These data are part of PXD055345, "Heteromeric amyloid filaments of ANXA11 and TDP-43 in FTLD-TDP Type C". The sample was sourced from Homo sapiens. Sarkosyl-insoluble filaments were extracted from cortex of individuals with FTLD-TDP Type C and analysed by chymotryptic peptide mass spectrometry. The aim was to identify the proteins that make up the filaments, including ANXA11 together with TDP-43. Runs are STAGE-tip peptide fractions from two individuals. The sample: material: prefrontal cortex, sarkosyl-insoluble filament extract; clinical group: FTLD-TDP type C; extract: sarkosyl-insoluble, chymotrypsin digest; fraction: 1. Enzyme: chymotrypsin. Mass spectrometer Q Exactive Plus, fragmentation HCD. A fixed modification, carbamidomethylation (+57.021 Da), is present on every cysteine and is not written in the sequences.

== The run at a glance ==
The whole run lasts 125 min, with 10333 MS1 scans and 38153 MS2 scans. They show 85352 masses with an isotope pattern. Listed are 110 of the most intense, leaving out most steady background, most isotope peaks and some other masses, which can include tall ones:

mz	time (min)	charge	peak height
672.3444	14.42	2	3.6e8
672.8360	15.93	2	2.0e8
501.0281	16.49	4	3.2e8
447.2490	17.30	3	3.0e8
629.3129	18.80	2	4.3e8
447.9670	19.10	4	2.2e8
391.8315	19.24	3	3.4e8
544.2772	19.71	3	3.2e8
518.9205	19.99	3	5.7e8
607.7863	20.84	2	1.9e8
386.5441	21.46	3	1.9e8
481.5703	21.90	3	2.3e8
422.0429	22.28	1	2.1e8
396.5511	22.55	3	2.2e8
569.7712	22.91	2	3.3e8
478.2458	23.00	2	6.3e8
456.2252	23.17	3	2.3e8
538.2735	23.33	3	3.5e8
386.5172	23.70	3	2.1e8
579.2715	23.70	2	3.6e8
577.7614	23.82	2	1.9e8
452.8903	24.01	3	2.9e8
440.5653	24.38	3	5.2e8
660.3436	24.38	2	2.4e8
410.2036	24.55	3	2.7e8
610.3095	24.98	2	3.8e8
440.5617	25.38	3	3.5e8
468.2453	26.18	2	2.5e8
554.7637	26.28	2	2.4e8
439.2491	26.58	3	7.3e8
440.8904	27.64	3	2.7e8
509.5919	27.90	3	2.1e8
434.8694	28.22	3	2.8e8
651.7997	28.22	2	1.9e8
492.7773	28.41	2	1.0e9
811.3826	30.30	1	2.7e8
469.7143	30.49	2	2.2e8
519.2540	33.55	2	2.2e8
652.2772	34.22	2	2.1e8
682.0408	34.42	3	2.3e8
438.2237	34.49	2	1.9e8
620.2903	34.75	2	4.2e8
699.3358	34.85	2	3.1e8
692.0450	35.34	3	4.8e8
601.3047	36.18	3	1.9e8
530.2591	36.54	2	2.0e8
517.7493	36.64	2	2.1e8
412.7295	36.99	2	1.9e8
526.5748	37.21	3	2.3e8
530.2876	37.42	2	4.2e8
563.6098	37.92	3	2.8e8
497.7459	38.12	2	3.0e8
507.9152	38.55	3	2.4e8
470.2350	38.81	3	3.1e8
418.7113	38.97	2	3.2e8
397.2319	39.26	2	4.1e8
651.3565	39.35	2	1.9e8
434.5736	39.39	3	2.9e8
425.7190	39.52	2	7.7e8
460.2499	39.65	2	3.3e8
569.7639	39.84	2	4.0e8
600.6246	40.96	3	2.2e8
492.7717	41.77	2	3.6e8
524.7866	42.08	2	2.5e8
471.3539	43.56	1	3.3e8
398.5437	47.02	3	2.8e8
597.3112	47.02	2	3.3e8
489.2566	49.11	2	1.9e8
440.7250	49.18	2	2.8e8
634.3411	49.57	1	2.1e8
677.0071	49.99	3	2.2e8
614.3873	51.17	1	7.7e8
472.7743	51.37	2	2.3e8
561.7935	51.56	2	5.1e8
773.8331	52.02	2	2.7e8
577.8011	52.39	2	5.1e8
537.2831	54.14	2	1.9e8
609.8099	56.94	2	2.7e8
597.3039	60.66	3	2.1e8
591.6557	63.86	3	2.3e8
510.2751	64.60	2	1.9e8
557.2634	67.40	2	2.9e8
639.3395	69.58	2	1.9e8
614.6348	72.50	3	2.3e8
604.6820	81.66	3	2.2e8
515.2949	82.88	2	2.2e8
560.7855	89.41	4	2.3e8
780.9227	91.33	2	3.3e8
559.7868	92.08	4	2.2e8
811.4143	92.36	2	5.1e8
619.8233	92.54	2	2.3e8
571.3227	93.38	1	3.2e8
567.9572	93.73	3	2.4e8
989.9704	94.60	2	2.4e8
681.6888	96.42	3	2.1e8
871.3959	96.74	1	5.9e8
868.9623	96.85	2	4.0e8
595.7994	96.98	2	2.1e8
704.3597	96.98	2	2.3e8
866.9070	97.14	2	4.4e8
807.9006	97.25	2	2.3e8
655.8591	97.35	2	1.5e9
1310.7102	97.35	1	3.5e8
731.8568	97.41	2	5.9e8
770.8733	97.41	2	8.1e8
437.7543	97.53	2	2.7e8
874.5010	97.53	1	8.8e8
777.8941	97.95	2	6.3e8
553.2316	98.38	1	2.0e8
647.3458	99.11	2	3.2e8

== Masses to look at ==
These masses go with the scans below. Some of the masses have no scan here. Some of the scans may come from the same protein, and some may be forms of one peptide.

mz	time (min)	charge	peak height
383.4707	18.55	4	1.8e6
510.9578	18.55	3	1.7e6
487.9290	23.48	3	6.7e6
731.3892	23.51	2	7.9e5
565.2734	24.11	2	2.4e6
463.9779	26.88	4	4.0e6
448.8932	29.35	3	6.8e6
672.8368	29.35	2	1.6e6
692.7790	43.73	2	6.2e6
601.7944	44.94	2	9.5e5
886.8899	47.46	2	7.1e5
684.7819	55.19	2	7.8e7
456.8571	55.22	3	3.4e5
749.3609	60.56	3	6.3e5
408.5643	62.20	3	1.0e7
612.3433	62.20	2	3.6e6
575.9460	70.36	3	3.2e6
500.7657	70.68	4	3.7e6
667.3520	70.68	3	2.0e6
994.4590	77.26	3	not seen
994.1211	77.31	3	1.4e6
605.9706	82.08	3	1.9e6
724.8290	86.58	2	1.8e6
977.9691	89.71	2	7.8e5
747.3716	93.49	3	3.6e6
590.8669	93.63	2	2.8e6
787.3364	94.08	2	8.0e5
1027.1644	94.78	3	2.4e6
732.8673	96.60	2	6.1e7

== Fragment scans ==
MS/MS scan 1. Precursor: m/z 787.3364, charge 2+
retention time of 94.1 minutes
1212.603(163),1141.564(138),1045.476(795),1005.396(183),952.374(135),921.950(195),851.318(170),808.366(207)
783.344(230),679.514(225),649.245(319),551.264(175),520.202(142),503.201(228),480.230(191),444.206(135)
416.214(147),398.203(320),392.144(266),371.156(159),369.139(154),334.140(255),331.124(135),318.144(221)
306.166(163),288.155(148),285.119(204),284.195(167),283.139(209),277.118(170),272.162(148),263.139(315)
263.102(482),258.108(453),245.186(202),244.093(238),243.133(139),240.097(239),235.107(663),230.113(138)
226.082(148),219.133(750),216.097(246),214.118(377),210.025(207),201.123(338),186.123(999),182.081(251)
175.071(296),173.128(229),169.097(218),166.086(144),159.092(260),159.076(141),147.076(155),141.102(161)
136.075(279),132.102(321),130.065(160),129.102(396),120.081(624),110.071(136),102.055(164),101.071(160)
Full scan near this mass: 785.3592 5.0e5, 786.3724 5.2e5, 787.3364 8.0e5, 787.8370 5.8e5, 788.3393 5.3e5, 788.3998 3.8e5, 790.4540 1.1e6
Top candidate: DFEQEMATAASSSSL (99%)
From: Actin, cytoplasmic 1 (ACTB, P60709) (or a close relative)
Interpreted peaks:
101.071,Imm-Q
102.055,Imm-E
120.081,Imm-F
132.102,y1
201.123,y2-H2O
219.133,y2
230.113,internal AAS
235.107,a2
263.102,b2
288.155,y3-H2O
306.166,y3
392.144,b3
480.230,y5
520.202,b4
551.264,y6
649.245,b5
851.318,b7
952.374,b8
1005.396,b9-H2O

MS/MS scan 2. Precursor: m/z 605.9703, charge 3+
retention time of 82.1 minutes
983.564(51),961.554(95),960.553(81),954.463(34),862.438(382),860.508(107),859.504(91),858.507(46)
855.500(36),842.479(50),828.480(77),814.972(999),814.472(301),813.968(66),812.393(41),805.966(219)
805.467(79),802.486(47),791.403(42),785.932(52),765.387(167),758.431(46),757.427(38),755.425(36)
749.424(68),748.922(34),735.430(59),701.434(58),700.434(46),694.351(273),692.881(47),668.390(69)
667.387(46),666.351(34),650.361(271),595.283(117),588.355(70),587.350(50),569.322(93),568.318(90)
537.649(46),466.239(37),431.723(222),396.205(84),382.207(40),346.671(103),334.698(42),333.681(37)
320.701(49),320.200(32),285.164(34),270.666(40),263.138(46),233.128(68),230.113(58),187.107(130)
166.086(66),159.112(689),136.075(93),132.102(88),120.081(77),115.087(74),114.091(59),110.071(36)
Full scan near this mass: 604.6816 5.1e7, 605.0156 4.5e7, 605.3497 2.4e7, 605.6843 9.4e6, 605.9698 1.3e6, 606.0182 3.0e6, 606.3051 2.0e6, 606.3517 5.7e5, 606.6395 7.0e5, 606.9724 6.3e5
Top candidate: TNLHEVPYPDARIGSF (99%)
From: Heat shock 70 kDa protein 4L (HSPA4L, O95757)
Interpreted peaks:
110.071,Imm-H
120.081,Imm-F
136.075,Imm-Y
166.086,y1
396.205,b7^2+
431.723,y8^2+
466.239,b4
595.283,b5
650.361,y6
666.351,a6
694.351,b6
765.387,y7
791.403,b7
862.438,y8
954.463,b8

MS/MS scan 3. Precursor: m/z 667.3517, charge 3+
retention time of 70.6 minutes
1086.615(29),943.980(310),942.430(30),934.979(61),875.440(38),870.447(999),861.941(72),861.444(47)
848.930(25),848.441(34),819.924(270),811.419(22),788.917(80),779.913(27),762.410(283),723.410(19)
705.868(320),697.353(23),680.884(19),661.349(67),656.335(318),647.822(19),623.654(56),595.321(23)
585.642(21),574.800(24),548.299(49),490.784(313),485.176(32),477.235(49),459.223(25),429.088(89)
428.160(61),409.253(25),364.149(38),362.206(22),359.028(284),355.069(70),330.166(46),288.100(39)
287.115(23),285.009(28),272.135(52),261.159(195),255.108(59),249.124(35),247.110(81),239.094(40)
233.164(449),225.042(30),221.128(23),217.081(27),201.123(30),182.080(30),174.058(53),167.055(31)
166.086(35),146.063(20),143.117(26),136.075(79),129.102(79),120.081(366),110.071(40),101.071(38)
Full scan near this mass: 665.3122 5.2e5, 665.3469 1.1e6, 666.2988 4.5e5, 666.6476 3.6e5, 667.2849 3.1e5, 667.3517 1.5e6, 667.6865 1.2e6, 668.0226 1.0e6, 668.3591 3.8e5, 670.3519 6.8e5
Top candidate: IFTDLVSEDTRKGTVRY (99%)
From: Nuclear protein localization protein 4 homolog (NPLOC4, Q8TAT6)
Interpreted peaks:
120.081,Imm-F
136.075,Imm-Y
182.080,y1
201.123,internal TV
217.081,internal TD
221.128,internal FT-CO
233.164,a2
249.124,internal FT
261.159,b2
330.166,internal TDL
362.206,b3
364.149,internal FTD
459.223,b4-H2O
477.235,b4
490.784,y8^2+
548.299,y9^2+
595.321,y5
647.822,y11-NH3^2+
656.335,y11^2+
661.349,prec-H2O^3+
697.353,y12-NH3^2+
705.868,y12^2+
723.410,y6
762.410,y13^2+
819.924,y14^2+
861.444,y15-H2O^2+
861.941,y15-NH3^2+
870.447,y15^2+
934.979,y16-H2O^2+
943.980,y16^2+

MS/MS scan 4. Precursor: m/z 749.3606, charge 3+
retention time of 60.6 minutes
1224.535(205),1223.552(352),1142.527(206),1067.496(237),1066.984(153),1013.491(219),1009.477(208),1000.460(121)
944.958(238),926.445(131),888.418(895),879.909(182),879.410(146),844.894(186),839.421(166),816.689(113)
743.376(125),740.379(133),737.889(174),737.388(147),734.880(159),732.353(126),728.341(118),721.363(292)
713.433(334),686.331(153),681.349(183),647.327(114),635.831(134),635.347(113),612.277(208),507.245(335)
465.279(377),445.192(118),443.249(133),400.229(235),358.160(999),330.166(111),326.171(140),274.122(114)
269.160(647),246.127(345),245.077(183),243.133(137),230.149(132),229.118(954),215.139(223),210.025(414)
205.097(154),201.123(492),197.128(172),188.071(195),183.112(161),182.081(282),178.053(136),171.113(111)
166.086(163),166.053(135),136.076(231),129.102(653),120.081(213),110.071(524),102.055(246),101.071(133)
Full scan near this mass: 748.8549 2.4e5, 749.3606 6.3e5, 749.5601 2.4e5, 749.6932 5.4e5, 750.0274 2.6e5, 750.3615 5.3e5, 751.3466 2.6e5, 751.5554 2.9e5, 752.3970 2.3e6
Top candidate: LDEISSTETKESSGTSEPVHL (99%)
From: Ras GTPase-activating protein 2 (RASA2, Q15283)
Interpreted peaks:
102.055,Imm-E
110.071,Imm-H
197.128,internal PV
201.123,a2
215.139,internal EI-CO
229.118,b2
230.149,internal TK
243.133,internal EI
245.077,internal DE
269.160,y2
326.171,internal EPV
330.166,a3
358.160,b3
445.192,internal DEIS
465.279,y4
507.245,y10^2+
681.349,y6
686.331,y13^2+
728.341,b7-H2O
839.421,y8
844.894,y16^2+
879.410,y17-H2O^2+
879.909,y17-NH3^2+
888.418,y17^2+
926.445,y9
944.958,y18^2+
1000.460,y19-H2O^2+
1009.477,y19^2+
1013.491,y10
1066.984,y20^2+
1142.527,y11

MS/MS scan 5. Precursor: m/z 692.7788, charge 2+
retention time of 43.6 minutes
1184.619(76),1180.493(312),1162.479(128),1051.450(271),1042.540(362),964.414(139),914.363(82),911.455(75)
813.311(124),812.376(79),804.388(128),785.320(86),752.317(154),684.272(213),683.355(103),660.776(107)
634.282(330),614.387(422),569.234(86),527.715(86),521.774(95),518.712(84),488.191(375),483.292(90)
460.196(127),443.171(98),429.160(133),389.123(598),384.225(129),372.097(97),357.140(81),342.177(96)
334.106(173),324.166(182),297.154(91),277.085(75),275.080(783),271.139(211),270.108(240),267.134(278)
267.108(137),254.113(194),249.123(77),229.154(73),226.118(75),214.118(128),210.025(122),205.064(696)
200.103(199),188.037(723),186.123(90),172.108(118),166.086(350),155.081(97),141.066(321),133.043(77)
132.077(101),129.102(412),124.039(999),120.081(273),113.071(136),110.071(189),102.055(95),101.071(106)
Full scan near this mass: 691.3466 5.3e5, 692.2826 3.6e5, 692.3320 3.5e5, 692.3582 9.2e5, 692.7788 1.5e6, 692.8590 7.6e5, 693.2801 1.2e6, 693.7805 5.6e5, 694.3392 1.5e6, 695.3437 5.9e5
Top candidate: GM[+15.9949]ESCGIHETTF (99%)
From: Actin, cytoplasmic 1 (ACTB, P60709) (or a close relative)
Interpreted peaks:
102.055,Imm-E
110.071,Imm-H
120.081,Imm-F
133.043,Imm-C(cam)
141.066,b2-CH4SO
166.086,y1
205.064,b2
249.123,y2-H2O
267.134,y2
270.108,b3-CH4SO
334.106,b3
357.140,b4-CH4SO
634.282,y5
660.776,prec-CH4SO^2+
684.272,prec-NH3^2+
804.388,y7
964.414,y8
1051.450,y9
1162.479,y10-H2O
1180.493,y10

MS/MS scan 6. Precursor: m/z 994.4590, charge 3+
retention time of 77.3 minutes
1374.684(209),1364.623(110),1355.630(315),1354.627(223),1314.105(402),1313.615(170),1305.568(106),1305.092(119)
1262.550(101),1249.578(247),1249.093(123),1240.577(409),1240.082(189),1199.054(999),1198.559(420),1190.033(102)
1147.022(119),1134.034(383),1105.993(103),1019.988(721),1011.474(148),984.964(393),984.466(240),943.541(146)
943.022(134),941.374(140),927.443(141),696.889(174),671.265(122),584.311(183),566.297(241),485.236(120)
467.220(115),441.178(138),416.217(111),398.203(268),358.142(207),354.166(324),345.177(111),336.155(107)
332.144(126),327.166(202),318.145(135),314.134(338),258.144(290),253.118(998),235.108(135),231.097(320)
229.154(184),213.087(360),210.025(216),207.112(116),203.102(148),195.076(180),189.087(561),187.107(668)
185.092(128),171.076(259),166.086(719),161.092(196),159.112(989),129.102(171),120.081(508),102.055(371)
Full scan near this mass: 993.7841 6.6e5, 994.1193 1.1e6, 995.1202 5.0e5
Top candidate: SVASASVIEKQNLEGDHSDAPMETETSF as its M+2 isotope (90%)
From: Heat shock 70 kDa protein 4L (HSPA4L, O95757)
Interpreted peaks:
102.055,Imm-E
120.081,Imm-F
159.112,a2
161.092,internal TS-CO
166.086,y1
171.076,internal TS-H2O
187.107,b2
189.087,internal TS
203.102,internal ET-CO
213.087,internal ET-H2O
231.097,internal ET
235.108,y2-H2O
253.118,y2
258.144,b3
314.134,internal TET-H2O
327.166,b4-H2O
332.144,internal TET
336.155,y3-H2O
345.177,b4
354.166,y3
358.142,internal PME
398.203,b5-H2O
416.217,b5
485.236,b6-H2O
584.311,b7-H2O
984.466,b19^2+
984.964,b19^2+ 13C
1011.474,b20-NH3^2+
1019.988,b20^2+
1134.034,b22^2+
1190.033,b23-NH3^2+
1198.559,b23^2+
1199.054,b23^2+ 13C
1240.082,b24-H2O^2+
1240.577,b24-NH3^2+
1305.092,b25-NH3^2+

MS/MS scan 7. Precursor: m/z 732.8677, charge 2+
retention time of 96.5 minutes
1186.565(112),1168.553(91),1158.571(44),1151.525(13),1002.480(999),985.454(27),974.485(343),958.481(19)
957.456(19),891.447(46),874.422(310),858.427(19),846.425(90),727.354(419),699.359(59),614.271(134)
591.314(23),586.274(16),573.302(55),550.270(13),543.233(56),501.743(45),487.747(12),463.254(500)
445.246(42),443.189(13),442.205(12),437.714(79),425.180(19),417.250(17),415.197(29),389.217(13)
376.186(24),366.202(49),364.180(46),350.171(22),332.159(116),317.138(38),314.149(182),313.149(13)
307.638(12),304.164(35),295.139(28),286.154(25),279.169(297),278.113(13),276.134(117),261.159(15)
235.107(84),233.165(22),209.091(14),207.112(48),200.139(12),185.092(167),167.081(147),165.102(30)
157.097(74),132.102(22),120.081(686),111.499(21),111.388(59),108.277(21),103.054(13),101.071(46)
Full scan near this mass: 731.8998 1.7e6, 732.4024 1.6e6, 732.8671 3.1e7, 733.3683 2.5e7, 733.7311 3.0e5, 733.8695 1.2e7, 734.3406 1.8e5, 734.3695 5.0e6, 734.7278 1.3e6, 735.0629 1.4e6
Top candidate: RCPEALFQPSFL (70%); or RCPEAIFQPSFL (30%)
From: Actin, cytoplasmic 1 (ACTB, P60709) (or a close relative)
Interpreted peaks under the best match:
101.071,Imm-Q
120.081,Imm-F
132.102,y1
157.097,internal PS-CO
167.081,internal PS-H2O
185.092,internal PS
207.112,internal SF-CO
235.107,internal SF
261.159,y2-H2O
276.134,internal FQ
279.169,y2
295.139,internal QPS-H2O
313.149,internal QPS
314.149,internal PSF-H2O
317.138,b2
332.159,internal PSF
364.180,b6^2+
366.202,y3
389.217,internal LFQ
437.714,b7^2+
445.246,y4-H2O
463.254,y4
501.743,b8^2+
543.233,b4
550.270,b9^2+
573.302,y5-H2O
586.274,a5
591.314,y5
614.271,b5
699.359,a6
727.354,b6
846.425,a7
874.422,b7
974.485,a8
985.454,b8-NH3
1002.480,b8
1158.571,a10
1168.553,b10-H2O
1186.565,b10

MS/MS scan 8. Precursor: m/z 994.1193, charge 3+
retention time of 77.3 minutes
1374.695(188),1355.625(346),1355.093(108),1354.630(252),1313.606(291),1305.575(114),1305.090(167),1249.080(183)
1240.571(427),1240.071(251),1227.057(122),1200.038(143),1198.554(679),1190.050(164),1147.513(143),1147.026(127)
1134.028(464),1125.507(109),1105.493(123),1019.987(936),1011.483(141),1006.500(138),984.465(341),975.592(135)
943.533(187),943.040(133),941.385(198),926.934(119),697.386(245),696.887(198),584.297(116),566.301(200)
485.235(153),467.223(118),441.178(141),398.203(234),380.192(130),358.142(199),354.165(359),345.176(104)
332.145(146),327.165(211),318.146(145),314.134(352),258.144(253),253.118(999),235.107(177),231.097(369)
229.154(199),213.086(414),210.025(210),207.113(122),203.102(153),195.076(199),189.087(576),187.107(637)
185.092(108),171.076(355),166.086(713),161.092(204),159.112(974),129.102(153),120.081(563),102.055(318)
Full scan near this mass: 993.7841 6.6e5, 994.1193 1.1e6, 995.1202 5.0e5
Top candidate: SVASASVIEKQNLEGDHSDAPMETETSF as its M+1 isotope (90%)
From: Heat shock 70 kDa protein 4L (HSPA4L, O95757)
Interpreted peaks:
102.055,Imm-E
120.081,Imm-F
159.112,a2
161.092,internal TS-CO
166.086,y1
171.076,internal TS-H2O
187.107,b2
189.087,internal TS
203.102,internal ET-CO
213.086,internal ET-H2O
231.097,internal ET
235.107,y2-H2O
253.118,y2
258.144,b3
314.134,internal TET-H2O
327.165,b4-H2O
332.145,internal TET
345.176,b4
354.165,y3
358.142,internal PME
398.203,b5-H2O
485.235,b6-H2O
584.297,b7-H2O
697.386,b8-H2O
941.385,y8
984.465,b19^2+
1019.987,b20^2+
1134.028,b22^2+
1190.050,b23-NH3^2+
1198.554,b23^2+
1240.071,b24-H2O^2+
1240.571,b24-NH3^2+
1249.080,b24^2+
1305.090,b25-NH3^2+
1313.606,b25^2+

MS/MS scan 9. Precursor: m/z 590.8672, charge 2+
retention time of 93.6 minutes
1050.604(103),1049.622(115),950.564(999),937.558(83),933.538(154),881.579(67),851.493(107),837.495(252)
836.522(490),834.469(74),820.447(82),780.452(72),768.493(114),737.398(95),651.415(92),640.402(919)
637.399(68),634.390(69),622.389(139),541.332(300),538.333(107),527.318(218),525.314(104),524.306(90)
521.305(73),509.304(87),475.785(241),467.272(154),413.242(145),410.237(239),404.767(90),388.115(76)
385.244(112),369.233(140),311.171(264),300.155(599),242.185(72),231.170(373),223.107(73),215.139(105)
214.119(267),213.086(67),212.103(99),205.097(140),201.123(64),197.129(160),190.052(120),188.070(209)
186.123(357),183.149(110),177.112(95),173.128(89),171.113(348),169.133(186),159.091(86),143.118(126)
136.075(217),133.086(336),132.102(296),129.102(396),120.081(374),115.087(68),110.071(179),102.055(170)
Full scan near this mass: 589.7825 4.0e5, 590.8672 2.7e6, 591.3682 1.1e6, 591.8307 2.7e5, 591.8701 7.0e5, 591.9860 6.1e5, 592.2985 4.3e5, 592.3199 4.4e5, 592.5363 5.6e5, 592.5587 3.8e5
Top candidate: LGEIKVPVNVL (99%)
From: Ras GTPase-activating protein 2 (RASA2, Q15283)
Interpreted peaks:
102.055,Imm-E
132.102,y1
143.118,a2
169.133,internal VP-CO
171.113,b2
186.123,internal VN-CO
197.129,internal VP
214.119,internal VN
231.170,y2
242.185,internal IK
300.155,b3
311.171,internal PVN
369.233,b7^2+
385.244,a4
410.237,internal VPVN
413.242,b4
467.272,b9-NH3^2+
475.785,b9^2+
524.306,b5-NH3
525.314,b10^2+
541.332,b5
622.389,b6-H2O
640.402,b6
768.493,y7
836.522,b8
881.579,y8
933.538,b9-NH3
950.564,b9
1049.622,b10
1050.604,y10-NH3

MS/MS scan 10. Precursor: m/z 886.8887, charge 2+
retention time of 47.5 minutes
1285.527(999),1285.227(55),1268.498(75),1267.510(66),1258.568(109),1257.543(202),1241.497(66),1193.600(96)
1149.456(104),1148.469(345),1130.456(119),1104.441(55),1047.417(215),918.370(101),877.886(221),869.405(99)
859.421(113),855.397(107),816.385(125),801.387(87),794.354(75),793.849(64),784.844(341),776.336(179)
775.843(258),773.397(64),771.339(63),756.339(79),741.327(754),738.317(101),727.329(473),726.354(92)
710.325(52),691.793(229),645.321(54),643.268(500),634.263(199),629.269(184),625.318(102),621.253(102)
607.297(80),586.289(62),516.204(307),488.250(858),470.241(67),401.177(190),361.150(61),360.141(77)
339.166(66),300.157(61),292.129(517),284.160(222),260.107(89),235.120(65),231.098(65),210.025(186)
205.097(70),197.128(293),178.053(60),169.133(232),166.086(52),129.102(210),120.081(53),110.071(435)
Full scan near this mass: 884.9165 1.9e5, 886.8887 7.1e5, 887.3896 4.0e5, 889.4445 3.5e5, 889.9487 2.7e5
Top candidate: REDDTATEETHPVSW (99%)
From: Pleiotropic regulator 1 (PLRG1, O43660)
Interpreted peaks:
110.071,Imm-H
169.133,internal PV-CO
197.128,internal PV
205.097,y1
231.098,internal TE
235.120,internal HP
284.160,internal PVS
292.129,y2
360.141,internal TEE
401.177,b3
470.241,y4-H2O
488.250,y4
516.204,b4
607.297,y5-H2O
634.263,b11-H2O^2+
643.268,b11^2+
691.793,b12^2+
726.354,y6
741.327,b13^2+
775.843,b14-H2O^2+
776.336,b14-NH3^2+
784.844,b14^2+
855.397,y7
877.886,prec-H2O^2+
918.370,b8
1047.417,b9
1130.456,b10-H2O
1148.469,b10
1267.510,b11-H2O
1268.498,b11-NH3
1285.527,b11

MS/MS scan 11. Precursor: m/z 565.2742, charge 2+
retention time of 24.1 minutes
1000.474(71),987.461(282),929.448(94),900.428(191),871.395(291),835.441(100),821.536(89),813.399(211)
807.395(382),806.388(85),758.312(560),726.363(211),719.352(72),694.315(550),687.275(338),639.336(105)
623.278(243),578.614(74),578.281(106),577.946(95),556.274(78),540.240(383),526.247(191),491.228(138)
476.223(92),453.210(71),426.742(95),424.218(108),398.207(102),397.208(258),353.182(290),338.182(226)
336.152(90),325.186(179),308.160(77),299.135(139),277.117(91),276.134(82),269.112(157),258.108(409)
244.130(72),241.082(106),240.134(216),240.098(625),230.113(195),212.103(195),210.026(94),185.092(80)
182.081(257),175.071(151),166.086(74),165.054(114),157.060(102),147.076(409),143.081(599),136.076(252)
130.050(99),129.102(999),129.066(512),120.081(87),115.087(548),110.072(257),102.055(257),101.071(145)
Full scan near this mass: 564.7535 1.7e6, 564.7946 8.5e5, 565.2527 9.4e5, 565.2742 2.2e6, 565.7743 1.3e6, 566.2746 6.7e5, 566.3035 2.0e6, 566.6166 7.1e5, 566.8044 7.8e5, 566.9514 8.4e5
Top candidate: AASSSSLEKSY (99%)
From: Actin, cytoplasmic 1 (ACTB, P60709) (or a close relative)
Interpreted peaks:
102.055,Imm-E
115.087,a2
136.076,Imm-Y
143.081,b2
182.081,y1
212.103,b3-H2O
230.113,b3
269.112,y2
299.135,b4-H2O
397.208,y3
526.247,y4
639.336,y5
726.363,y6
813.399,y7
900.428,y8
987.461,y9

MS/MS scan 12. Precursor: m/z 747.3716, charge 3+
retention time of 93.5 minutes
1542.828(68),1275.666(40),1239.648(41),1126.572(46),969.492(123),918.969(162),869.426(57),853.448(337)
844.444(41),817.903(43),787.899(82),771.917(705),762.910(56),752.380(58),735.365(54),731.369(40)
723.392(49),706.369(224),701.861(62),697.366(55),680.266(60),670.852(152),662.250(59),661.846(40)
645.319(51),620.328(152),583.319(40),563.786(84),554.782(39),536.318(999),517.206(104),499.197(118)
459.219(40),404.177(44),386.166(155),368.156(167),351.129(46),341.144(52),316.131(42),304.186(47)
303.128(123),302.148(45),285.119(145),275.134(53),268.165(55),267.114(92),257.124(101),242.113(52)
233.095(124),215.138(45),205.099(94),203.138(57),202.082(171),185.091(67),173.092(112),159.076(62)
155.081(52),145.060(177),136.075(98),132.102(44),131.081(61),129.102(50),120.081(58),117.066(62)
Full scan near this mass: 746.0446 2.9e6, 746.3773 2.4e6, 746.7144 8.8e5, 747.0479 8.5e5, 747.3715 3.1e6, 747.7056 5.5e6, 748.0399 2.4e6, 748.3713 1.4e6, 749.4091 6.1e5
Top candidate: SGGTTMYPGIADRMQKEITAL (99%)
From: Actin, cytoplasmic 1 (ACTB, P60709) (or a close relative)
Interpreted peaks:
117.066,a2
131.081,internal GT-CO
132.102,y1
136.075,Imm-Y
145.060,b2
155.081,internal PG
159.076,internal GT
173.092,internal TA
202.082,b3
203.138,y2
205.099,internal TM-CO
215.138,internal IT
233.095,internal TM
268.165,internal PGI
275.134,a4
285.119,b4-H2O
303.128,b4
304.186,y3
386.166,b5-H2O
404.177,b5
517.206,b6-H2O
680.266,b7-H2O
723.392,y13^2+
762.910,y14-H2O^2+
771.917,y14^2+
844.444,y15-H2O^2+
853.448,y15^2+
918.969,y16^2+
969.492,y17^2+
1275.666,y11
1542.828,y14

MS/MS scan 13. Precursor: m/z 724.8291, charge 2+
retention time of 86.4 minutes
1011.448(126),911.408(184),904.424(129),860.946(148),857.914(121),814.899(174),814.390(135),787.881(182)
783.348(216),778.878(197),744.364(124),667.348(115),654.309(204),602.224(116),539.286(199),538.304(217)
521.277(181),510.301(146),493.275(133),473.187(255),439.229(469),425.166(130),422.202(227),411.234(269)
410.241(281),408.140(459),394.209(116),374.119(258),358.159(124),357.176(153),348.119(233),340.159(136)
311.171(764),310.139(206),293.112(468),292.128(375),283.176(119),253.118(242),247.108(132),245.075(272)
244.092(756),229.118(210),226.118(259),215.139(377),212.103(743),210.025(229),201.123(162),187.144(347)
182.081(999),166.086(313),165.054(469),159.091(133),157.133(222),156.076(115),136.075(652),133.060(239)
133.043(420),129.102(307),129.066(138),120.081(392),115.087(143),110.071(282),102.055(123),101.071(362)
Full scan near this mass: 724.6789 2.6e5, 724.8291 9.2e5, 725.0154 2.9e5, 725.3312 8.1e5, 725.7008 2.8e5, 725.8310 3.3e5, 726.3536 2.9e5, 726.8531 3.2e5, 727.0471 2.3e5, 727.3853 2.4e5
Top candidate: GAPNVVEDEIDQY (99%)
From: Nuclear protein localization protein 4 homolog (NPLOC4, Q8TAT6)
Interpreted peaks:
101.071,a2
102.055,Imm-E
129.066,b2
136.075,Imm-Y
182.081,y1
226.118,b3
292.128,y2-H2O
293.112,y2-NH3
310.139,y2
311.171,internal PNV
340.159,b4
357.176,internal IDQ
358.159,internal DEI
374.119,internal EDE
408.140,y3-NH3
410.241,internal PNVV
411.234,a5
422.202,b5-NH3
425.166,y3
439.229,b5
473.187,internal VEDE
539.286,internal PNVVE
654.309,internal PNVVED
911.408,b9

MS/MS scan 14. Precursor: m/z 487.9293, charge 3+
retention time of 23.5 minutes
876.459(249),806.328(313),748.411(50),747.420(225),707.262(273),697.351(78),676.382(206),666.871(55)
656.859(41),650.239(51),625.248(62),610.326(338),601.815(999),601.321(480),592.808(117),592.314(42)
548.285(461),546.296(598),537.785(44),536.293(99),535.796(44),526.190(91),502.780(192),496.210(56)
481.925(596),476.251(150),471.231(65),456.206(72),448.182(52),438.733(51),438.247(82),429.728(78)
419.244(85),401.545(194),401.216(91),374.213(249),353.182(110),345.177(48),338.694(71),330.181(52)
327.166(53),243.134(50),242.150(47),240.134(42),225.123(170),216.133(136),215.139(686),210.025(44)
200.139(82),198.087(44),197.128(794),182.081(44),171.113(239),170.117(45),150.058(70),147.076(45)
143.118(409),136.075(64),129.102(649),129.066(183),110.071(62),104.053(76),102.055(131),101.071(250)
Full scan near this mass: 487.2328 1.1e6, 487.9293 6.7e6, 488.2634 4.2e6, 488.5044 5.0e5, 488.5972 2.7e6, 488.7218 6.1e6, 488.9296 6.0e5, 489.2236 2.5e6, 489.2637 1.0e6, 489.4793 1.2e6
Top candidate: EIQSKEAKERLM (99%)
From: Optineurin (OPTN, Q96CV9)
Interpreted peaks:
101.071,Imm-Q
102.055,a1
104.053,Imm-M
150.058,y1
200.139,internal AK
215.139,a2
216.133,internal SK
225.123,b2-H2O
242.150,internal IQ
243.134,b2
327.166,internal SKE-H2O
330.181,y5-NH3^2+
338.694,y5^2+
345.177,internal SKE
353.182,b3-H2O
374.213,y6^2+
419.244,y3
429.728,y7-H2O^2+
438.733,y7^2+
481.925,prec-H2O^3+
502.780,y8^2+
537.785,y9-NH3^2+
546.296,y9^2+
548.285,y4
601.321,y10-H2O^2+
601.815,y10-NH3^2+
610.326,y10^2+
656.859,b11^2+
666.871,y11^2+
676.382,y5
697.351,b6-H2O
747.420,y6
876.459,y7

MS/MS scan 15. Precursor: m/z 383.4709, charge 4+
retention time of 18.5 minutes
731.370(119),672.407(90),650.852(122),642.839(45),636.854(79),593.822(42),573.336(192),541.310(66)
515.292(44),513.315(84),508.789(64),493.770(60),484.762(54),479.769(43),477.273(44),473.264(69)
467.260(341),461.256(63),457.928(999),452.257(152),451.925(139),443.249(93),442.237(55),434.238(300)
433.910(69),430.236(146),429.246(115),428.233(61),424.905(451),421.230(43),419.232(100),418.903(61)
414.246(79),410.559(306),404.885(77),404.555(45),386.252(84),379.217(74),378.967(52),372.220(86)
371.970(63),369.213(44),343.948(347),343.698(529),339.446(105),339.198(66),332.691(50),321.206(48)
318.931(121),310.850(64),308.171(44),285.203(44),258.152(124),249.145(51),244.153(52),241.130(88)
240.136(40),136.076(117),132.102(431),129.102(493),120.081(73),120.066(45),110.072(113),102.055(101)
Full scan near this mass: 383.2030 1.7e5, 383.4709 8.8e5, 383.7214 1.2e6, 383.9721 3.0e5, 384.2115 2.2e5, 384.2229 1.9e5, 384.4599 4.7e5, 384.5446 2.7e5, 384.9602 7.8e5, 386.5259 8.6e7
Top candidate: TRKESEKVDRAVL (99%)
From: Optineurin (OPTN, Q96CV9)
Interpreted peaks:
102.055,Imm-E
132.102,y1
241.130,b2-NH3
249.145,b4-H2O^2+
258.152,b2
378.967,prec-H2O^4+
379.217,prec-NH3^4+
386.252,b3
410.559,b10^3+
414.246,internal RKE
421.230,b7-H2O^2+
430.236,b7^2+
434.238,b11^3+
442.237,internal VDRA
467.260,b12^3+
477.273,y12^3+
479.769,b8^2+
508.789,y9^2+
515.292,b4
573.336,y5
650.852,b11^2+
672.407,y6
731.370,b6

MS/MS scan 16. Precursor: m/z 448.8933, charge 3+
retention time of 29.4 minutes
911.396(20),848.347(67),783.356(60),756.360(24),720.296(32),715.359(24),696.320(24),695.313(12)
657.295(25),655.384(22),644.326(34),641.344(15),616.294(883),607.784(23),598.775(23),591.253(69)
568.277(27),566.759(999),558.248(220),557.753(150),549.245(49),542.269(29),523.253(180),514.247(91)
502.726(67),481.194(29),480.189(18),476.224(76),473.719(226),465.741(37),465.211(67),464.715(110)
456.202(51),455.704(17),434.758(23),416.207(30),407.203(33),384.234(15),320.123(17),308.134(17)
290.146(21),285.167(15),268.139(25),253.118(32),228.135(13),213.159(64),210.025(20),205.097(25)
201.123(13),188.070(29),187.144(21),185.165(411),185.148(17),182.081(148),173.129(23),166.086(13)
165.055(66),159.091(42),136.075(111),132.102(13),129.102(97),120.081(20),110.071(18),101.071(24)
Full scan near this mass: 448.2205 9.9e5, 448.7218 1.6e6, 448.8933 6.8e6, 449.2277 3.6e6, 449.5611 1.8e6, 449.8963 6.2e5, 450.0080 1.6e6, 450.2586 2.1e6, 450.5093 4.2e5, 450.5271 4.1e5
Top candidate: LVQRGAEDRDW (99%)
From: Optineurin (OPTN, Q96CV9)
Interpreted peaks:
101.071,Imm-Q
159.091,Imm-W
185.165,a2
205.097,y1
213.159,b2
228.135,internal VQ
285.167,internal QR
320.123,y2
384.234,internal VQR
476.224,y3
502.726,y8^2+
557.753,y9-H2O^2+
558.248,y9-NH3^2+
566.759,y9^2+
591.253,y4
607.784,y10-NH3^2+
616.294,y10^2+
720.296,y5
848.347,y7

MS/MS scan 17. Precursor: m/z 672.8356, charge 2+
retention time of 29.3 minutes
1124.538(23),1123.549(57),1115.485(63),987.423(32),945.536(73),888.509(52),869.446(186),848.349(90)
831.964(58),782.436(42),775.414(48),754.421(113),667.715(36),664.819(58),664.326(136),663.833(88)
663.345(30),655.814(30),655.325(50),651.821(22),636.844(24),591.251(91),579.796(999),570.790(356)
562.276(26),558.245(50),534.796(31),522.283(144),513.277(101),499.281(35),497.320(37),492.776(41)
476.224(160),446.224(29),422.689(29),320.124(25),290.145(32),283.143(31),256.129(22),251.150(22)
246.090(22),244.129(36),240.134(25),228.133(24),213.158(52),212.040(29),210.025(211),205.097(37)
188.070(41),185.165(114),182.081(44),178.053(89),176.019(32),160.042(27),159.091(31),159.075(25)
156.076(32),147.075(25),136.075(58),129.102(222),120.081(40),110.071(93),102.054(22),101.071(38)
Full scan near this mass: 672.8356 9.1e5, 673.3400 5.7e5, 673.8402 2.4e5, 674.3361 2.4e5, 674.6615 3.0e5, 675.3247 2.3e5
The same neutral mass as scan 16, at another charge and at about the same time. Shared peaks include scan 16's b2, y1, y2, y3, y4 and y7.
Top candidate: LVQRGAEDRDW (99%)
From: Optineurin (OPTN, Q96CV9)
Interpreted peaks:
101.071,Imm-Q
102.054,Imm-E
159.091,Imm-W
185.165,a2
205.097,y1
213.158,b2
320.124,y2
476.224,y3
497.320,b4
513.277,b9^2+
558.245,y9-NH3^2+
562.276,b10-NH3^2+
570.790,b10^2+
591.251,y4
663.833,prec-H2O^2+
664.326,prec-NH3^2+
754.421,b7
848.349,y7
869.446,b8
987.423,y8-NH3
1115.485,y9-NH3
1123.549,b10-NH3

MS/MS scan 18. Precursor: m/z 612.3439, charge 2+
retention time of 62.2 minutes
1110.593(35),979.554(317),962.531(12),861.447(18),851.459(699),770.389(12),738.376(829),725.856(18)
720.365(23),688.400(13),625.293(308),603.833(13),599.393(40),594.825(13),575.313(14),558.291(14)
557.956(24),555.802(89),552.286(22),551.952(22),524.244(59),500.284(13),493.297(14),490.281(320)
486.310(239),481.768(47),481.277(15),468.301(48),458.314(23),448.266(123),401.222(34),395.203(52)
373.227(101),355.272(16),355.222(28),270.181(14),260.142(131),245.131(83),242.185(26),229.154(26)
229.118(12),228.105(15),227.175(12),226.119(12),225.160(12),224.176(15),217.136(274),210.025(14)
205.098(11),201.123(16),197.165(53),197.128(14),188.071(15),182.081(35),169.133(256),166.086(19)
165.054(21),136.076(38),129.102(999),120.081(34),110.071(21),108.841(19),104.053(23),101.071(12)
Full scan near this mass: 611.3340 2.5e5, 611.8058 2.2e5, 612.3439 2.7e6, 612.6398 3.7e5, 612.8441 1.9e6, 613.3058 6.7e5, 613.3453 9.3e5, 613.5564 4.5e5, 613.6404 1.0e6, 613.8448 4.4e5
Top candidate: LMKILTERGY (99%)
From: Actin, cytoplasmic 1 (ACTB, P60709) (or a close relative)
Interpreted peaks:
104.053,Imm-M
136.076,Imm-Y
182.081,y1
217.136,a2
227.175,internal IL
242.185,internal KI
245.131,b2
260.142,internal MK
355.272,internal KIL
373.227,b3
395.203,y3
458.314,a4
468.301,b4-H2O
481.277,y8-H2O^2+
481.768,y8-NH3^2+
486.310,b4
490.281,y8^2+
493.297,b8^2+
500.284,internal LTER
524.244,y4
555.802,y9^2+
599.393,b5
603.833,prec-NH3^2+
625.293,y5
720.365,y6-H2O
738.376,y6
851.459,y7
962.531,y8-NH3
979.554,y8
1110.593,y9

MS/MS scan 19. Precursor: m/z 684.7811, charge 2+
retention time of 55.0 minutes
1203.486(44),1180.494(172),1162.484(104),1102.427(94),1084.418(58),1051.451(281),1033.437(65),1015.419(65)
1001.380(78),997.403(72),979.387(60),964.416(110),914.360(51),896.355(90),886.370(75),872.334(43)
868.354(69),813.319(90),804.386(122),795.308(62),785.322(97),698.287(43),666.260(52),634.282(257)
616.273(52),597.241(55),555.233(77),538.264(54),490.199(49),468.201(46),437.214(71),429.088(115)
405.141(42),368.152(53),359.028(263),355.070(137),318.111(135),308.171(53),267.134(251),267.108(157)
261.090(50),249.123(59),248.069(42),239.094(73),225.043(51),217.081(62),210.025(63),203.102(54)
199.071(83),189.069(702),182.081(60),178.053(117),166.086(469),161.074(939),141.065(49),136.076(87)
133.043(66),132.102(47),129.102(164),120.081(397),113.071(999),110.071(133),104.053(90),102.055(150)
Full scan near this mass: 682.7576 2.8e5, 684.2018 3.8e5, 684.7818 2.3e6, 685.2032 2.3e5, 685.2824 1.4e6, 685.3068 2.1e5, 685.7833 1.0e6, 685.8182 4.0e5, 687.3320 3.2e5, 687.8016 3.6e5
Compared with scan 5, the neutral mass is about 16.00 Da lighter. Recurring here: scan 5's y1, y2, y5, y7, y8, y9 and y10. Shifted by that mass: that scan's b2 to 189.069, b3 to 318.111.
Top candidate: GMESCGIHETTF (99%)
From: Actin, cytoplasmic 1 (ACTB, P60709) (or a close relative)
Interpreted peaks:
102.055,Imm-E
104.053,Imm-M
110.071,Imm-H
120.081,Imm-F
133.043,Imm-C(cam)
161.074,a2
166.086,y1
189.069,b2
199.071,internal ES-H2O
203.102,internal TT
217.081,internal ES
248.069,internal SC
249.123,y2-H2O
261.090,internal ME
267.108,internal HE
267.134,y2
308.171,internal GIH
318.111,b3
405.141,b4
437.214,internal GIHE
468.201,internal CGIH
616.273,y5-H2O
634.282,y5
804.386,y7
872.334,b8
964.416,y8
1001.380,b9
1033.437,y9-H2O
1051.451,y9
1084.418,b10-H2O
1102.427,b10
1162.484,y10-H2O
1180.494,y10
1203.486,b11

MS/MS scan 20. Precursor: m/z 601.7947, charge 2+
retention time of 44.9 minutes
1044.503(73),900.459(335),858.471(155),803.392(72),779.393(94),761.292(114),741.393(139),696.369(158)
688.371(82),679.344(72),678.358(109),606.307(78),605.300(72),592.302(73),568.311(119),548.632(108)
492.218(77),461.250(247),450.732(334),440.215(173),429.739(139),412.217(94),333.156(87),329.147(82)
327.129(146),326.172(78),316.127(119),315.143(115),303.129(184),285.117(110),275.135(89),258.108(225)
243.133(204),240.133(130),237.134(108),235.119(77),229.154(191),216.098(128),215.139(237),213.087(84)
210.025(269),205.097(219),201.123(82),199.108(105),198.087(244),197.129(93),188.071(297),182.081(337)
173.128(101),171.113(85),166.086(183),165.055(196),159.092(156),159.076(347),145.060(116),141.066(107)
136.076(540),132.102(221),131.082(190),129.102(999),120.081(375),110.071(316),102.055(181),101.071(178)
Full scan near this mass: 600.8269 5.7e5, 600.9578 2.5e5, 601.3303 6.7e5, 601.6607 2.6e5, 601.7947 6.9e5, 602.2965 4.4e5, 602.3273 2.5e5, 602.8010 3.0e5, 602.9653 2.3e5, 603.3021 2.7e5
Top candidate: ASGSPDNIKQW (99%)
From: Pleiotropic regulator 1 (PLRG1, O43660)
Interpreted peaks:
101.071,Imm-Q
131.082,a2
141.066,b2-H2O
159.076,b2
159.092,Imm-W
198.087,b3-H2O
205.097,y1
216.098,b3
275.135,a4
285.117,b4-H2O
303.129,b4
315.143,y2-H2O
316.127,y2-NH3
327.129,internal PDN
329.147,internal SGSP
333.156,y2
440.215,internal PDNI
450.732,y7^2+
461.250,y3
568.311,internal PDNIK
688.371,y5
696.369,internal PDNIKQ
900.459,y7
1044.503,y9

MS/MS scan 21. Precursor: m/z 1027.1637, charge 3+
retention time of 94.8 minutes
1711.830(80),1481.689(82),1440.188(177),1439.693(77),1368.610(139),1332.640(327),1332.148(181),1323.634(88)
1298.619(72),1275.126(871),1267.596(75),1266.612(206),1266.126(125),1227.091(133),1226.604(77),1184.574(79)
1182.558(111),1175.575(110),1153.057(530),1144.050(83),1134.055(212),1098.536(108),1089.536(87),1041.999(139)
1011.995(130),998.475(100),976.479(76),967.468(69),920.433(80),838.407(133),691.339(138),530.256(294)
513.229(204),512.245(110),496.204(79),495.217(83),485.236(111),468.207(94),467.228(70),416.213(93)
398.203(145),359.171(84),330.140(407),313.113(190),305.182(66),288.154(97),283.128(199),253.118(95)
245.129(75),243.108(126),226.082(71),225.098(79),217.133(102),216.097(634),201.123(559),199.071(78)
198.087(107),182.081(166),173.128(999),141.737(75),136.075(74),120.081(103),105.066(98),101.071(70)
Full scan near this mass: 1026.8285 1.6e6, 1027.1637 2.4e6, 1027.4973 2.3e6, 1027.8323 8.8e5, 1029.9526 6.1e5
Top candidate: SISQNPFPIENRDVLGETQDFHSLATY as its M+1 isotope (99%)
From: Nuclear protein localization protein 4 homolog (NPLOC4, Q8TAT6)
Interpreted peaks:
101.071,Imm-Q
120.081,Imm-F
136.075,Imm-Y
173.128,a2
182.081,y1
198.087,internal SQ-H2O
201.123,b2
216.097,internal SQ
217.133,internal PF-CO
225.098,internal HS
243.108,internal QN
245.129,internal PF
283.128,y2
288.154,b3
330.140,internal SQN
359.171,internal NPF
398.203,b4-H2O
416.213,b4
512.245,b5-H2O
513.229,b5-NH3
530.256,b5
691.339,y6
838.407,y7
1144.050,y20-H2O^2+
1153.057,y20^2+
1266.612,y22-NH3^2+
1275.126,y22^2+
1323.634,y23-NH3^2+
1332.148,y23^2+
1332.640,y23^2+ 13C
1368.610,y12
1439.693,y25^2+
1440.188,b26-H2O^2+
1481.689,y13

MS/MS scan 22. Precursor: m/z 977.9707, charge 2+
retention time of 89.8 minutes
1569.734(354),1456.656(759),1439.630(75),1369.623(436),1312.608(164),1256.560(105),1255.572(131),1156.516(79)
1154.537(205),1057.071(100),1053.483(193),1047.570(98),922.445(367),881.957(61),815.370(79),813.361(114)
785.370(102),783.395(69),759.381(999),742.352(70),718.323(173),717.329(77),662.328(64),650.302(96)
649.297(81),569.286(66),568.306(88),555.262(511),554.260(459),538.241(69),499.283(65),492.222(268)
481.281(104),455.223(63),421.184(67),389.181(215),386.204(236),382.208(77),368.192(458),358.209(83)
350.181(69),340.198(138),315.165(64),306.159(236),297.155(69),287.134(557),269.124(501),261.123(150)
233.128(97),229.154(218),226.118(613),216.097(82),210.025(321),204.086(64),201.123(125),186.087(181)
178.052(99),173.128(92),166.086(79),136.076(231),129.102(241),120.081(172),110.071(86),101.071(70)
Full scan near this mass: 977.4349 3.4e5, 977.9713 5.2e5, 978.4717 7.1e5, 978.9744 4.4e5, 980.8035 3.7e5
Top candidate: ANTVLSGGTTMYPGIADRM (99%)
From: Actin, cytoplasmic 1 (ACTB, P60709) (or a close relative)
Interpreted peaks:
136.076,Imm-Y
173.128,internal TV-CO
186.087,b2
201.123,internal TV
216.097,internal NT
233.128,internal YP-CO
261.123,internal YP
269.124,b3-H2O
287.134,b3
297.155,internal NTV-H2O
306.159,y2
315.165,internal NTV
358.209,a4
368.192,b4-H2O
386.204,b4
421.184,y3
481.281,b5-H2O
492.222,y4
499.283,b5
568.306,b6-H2O
569.286,b6-NH3
662.328,y6
742.352,y7-NH3
759.381,y7
783.395,b9-H2O
785.370,y15^2+
922.445,y8
1053.483,y9
1154.537,y10
1255.572,y11
1312.608,y12
1369.623,y13
1439.630,y14-NH3
1456.656,y14
1569.734,y15

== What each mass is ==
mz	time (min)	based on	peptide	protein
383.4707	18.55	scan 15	TRKESEKVDRAVL	OPTN
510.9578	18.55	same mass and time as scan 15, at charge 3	TRKESEKVDRAVL	OPTN
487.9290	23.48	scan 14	EIQSKEAKERLM	OPTN
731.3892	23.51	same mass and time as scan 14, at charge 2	EIQSKEAKERLM	OPTN
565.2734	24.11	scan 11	AASSSSLEKSY	ACTB (or a close relative)
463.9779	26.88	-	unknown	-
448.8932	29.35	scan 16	LVQRGAEDRDW	OPTN
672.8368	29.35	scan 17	LVQRGAEDRDW	OPTN
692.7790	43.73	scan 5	GM[+15.9949]ESCGIHETTF	ACTB (or a close relative)
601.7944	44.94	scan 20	ASGSPDNIKQW	PLRG1
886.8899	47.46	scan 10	REDDTATEETHPVSW	PLRG1
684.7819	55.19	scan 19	GMESCGIHETTF	ACTB (or a close relative)
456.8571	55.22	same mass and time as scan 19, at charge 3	GMESCGIHETTF	ACTB (or a close relative)
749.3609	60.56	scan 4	LDEISSTETKESSGTSEPVHL	RASA2
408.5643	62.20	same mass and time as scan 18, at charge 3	LMKILTERGY	ACTB (or a close relative)
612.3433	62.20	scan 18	LMKILTERGY	ACTB (or a close relative)
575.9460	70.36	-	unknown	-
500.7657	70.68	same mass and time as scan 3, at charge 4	IFTDLVSEDTRKGTVRY	NPLOC4
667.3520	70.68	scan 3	IFTDLVSEDTRKGTVRY	NPLOC4
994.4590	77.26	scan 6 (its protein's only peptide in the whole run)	SVASASVIEKQNLEGDHSDAPMETETSF as its M+2 isotope	HSPA4L (rests on one peptide)
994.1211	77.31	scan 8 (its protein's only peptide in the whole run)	SVASASVIEKQNLEGDHSDAPMETETSF as its M+1 isotope	HSPA4L (rests on one peptide)
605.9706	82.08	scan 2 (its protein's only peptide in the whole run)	TNLHEVPYPDARIGSF	HSPA4L (rests on one peptide)
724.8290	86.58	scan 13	GAPNVVEDEIDQY	NPLOC4
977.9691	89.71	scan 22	ANTVLSGGTTMYPGIADRM	ACTB (or a close relative)
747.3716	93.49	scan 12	SGGTTMYPGIADRMQKEITAL	ACTB (or a close relative)
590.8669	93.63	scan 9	LGEIKVPVNVL	RASA2
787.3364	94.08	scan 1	DFEQEMATAASSSSL	ACTB (or a close relative)
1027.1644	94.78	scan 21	SISQNPFPIENRDVLGETQDFHSLATY as its M+1 isotope	NPLOC4
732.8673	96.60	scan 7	RCPEALFQPSFL (I or L uncertain)	ACTB (or a close relative)

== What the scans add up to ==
- Scans 1, 5, 7, 11, 12, 18, 19 and 22: 7 peptides of Actin, cytoplasmic 1 (ACTB, P60709). These scans cover residues 189-198, 222-240, 256-279 and 295-320 of its 375 residues. Each could also come from a close relative.
- Scans 2, 6 and 8: 2 peptides of Heat shock 70 kDa protein 4L (HSPA4L, O95757). These scans cover residues 447-462 and 491-518 of its 839 residues.
- Scans 3, 13 and 21: 3 peptides of Nuclear protein localization protein 4 homolog (NPLOC4, Q8TAT6). These scans cover residues 101-113, 311-327 and 465-491 of its 608 residues.
- Scans 4 and 9: 2 peptides of Ras GTPase-activating protein 2 (RASA2, Q15283). These scans cover residues 269-279 and 586-606 of its 850 residues.
- Scans 10 and 20: 2 peptides of Pleiotropic regulator 1 (PLRG1, O43660). These scans cover residues 388-398 and 490-504 of its 514 residues.
- Scans 14, 15, 16 and 17: 3 peptides of Optineurin (OPTN, Q96CV9). These scans cover residues 87-98, 411-423 and 534-544 of its 577 residues.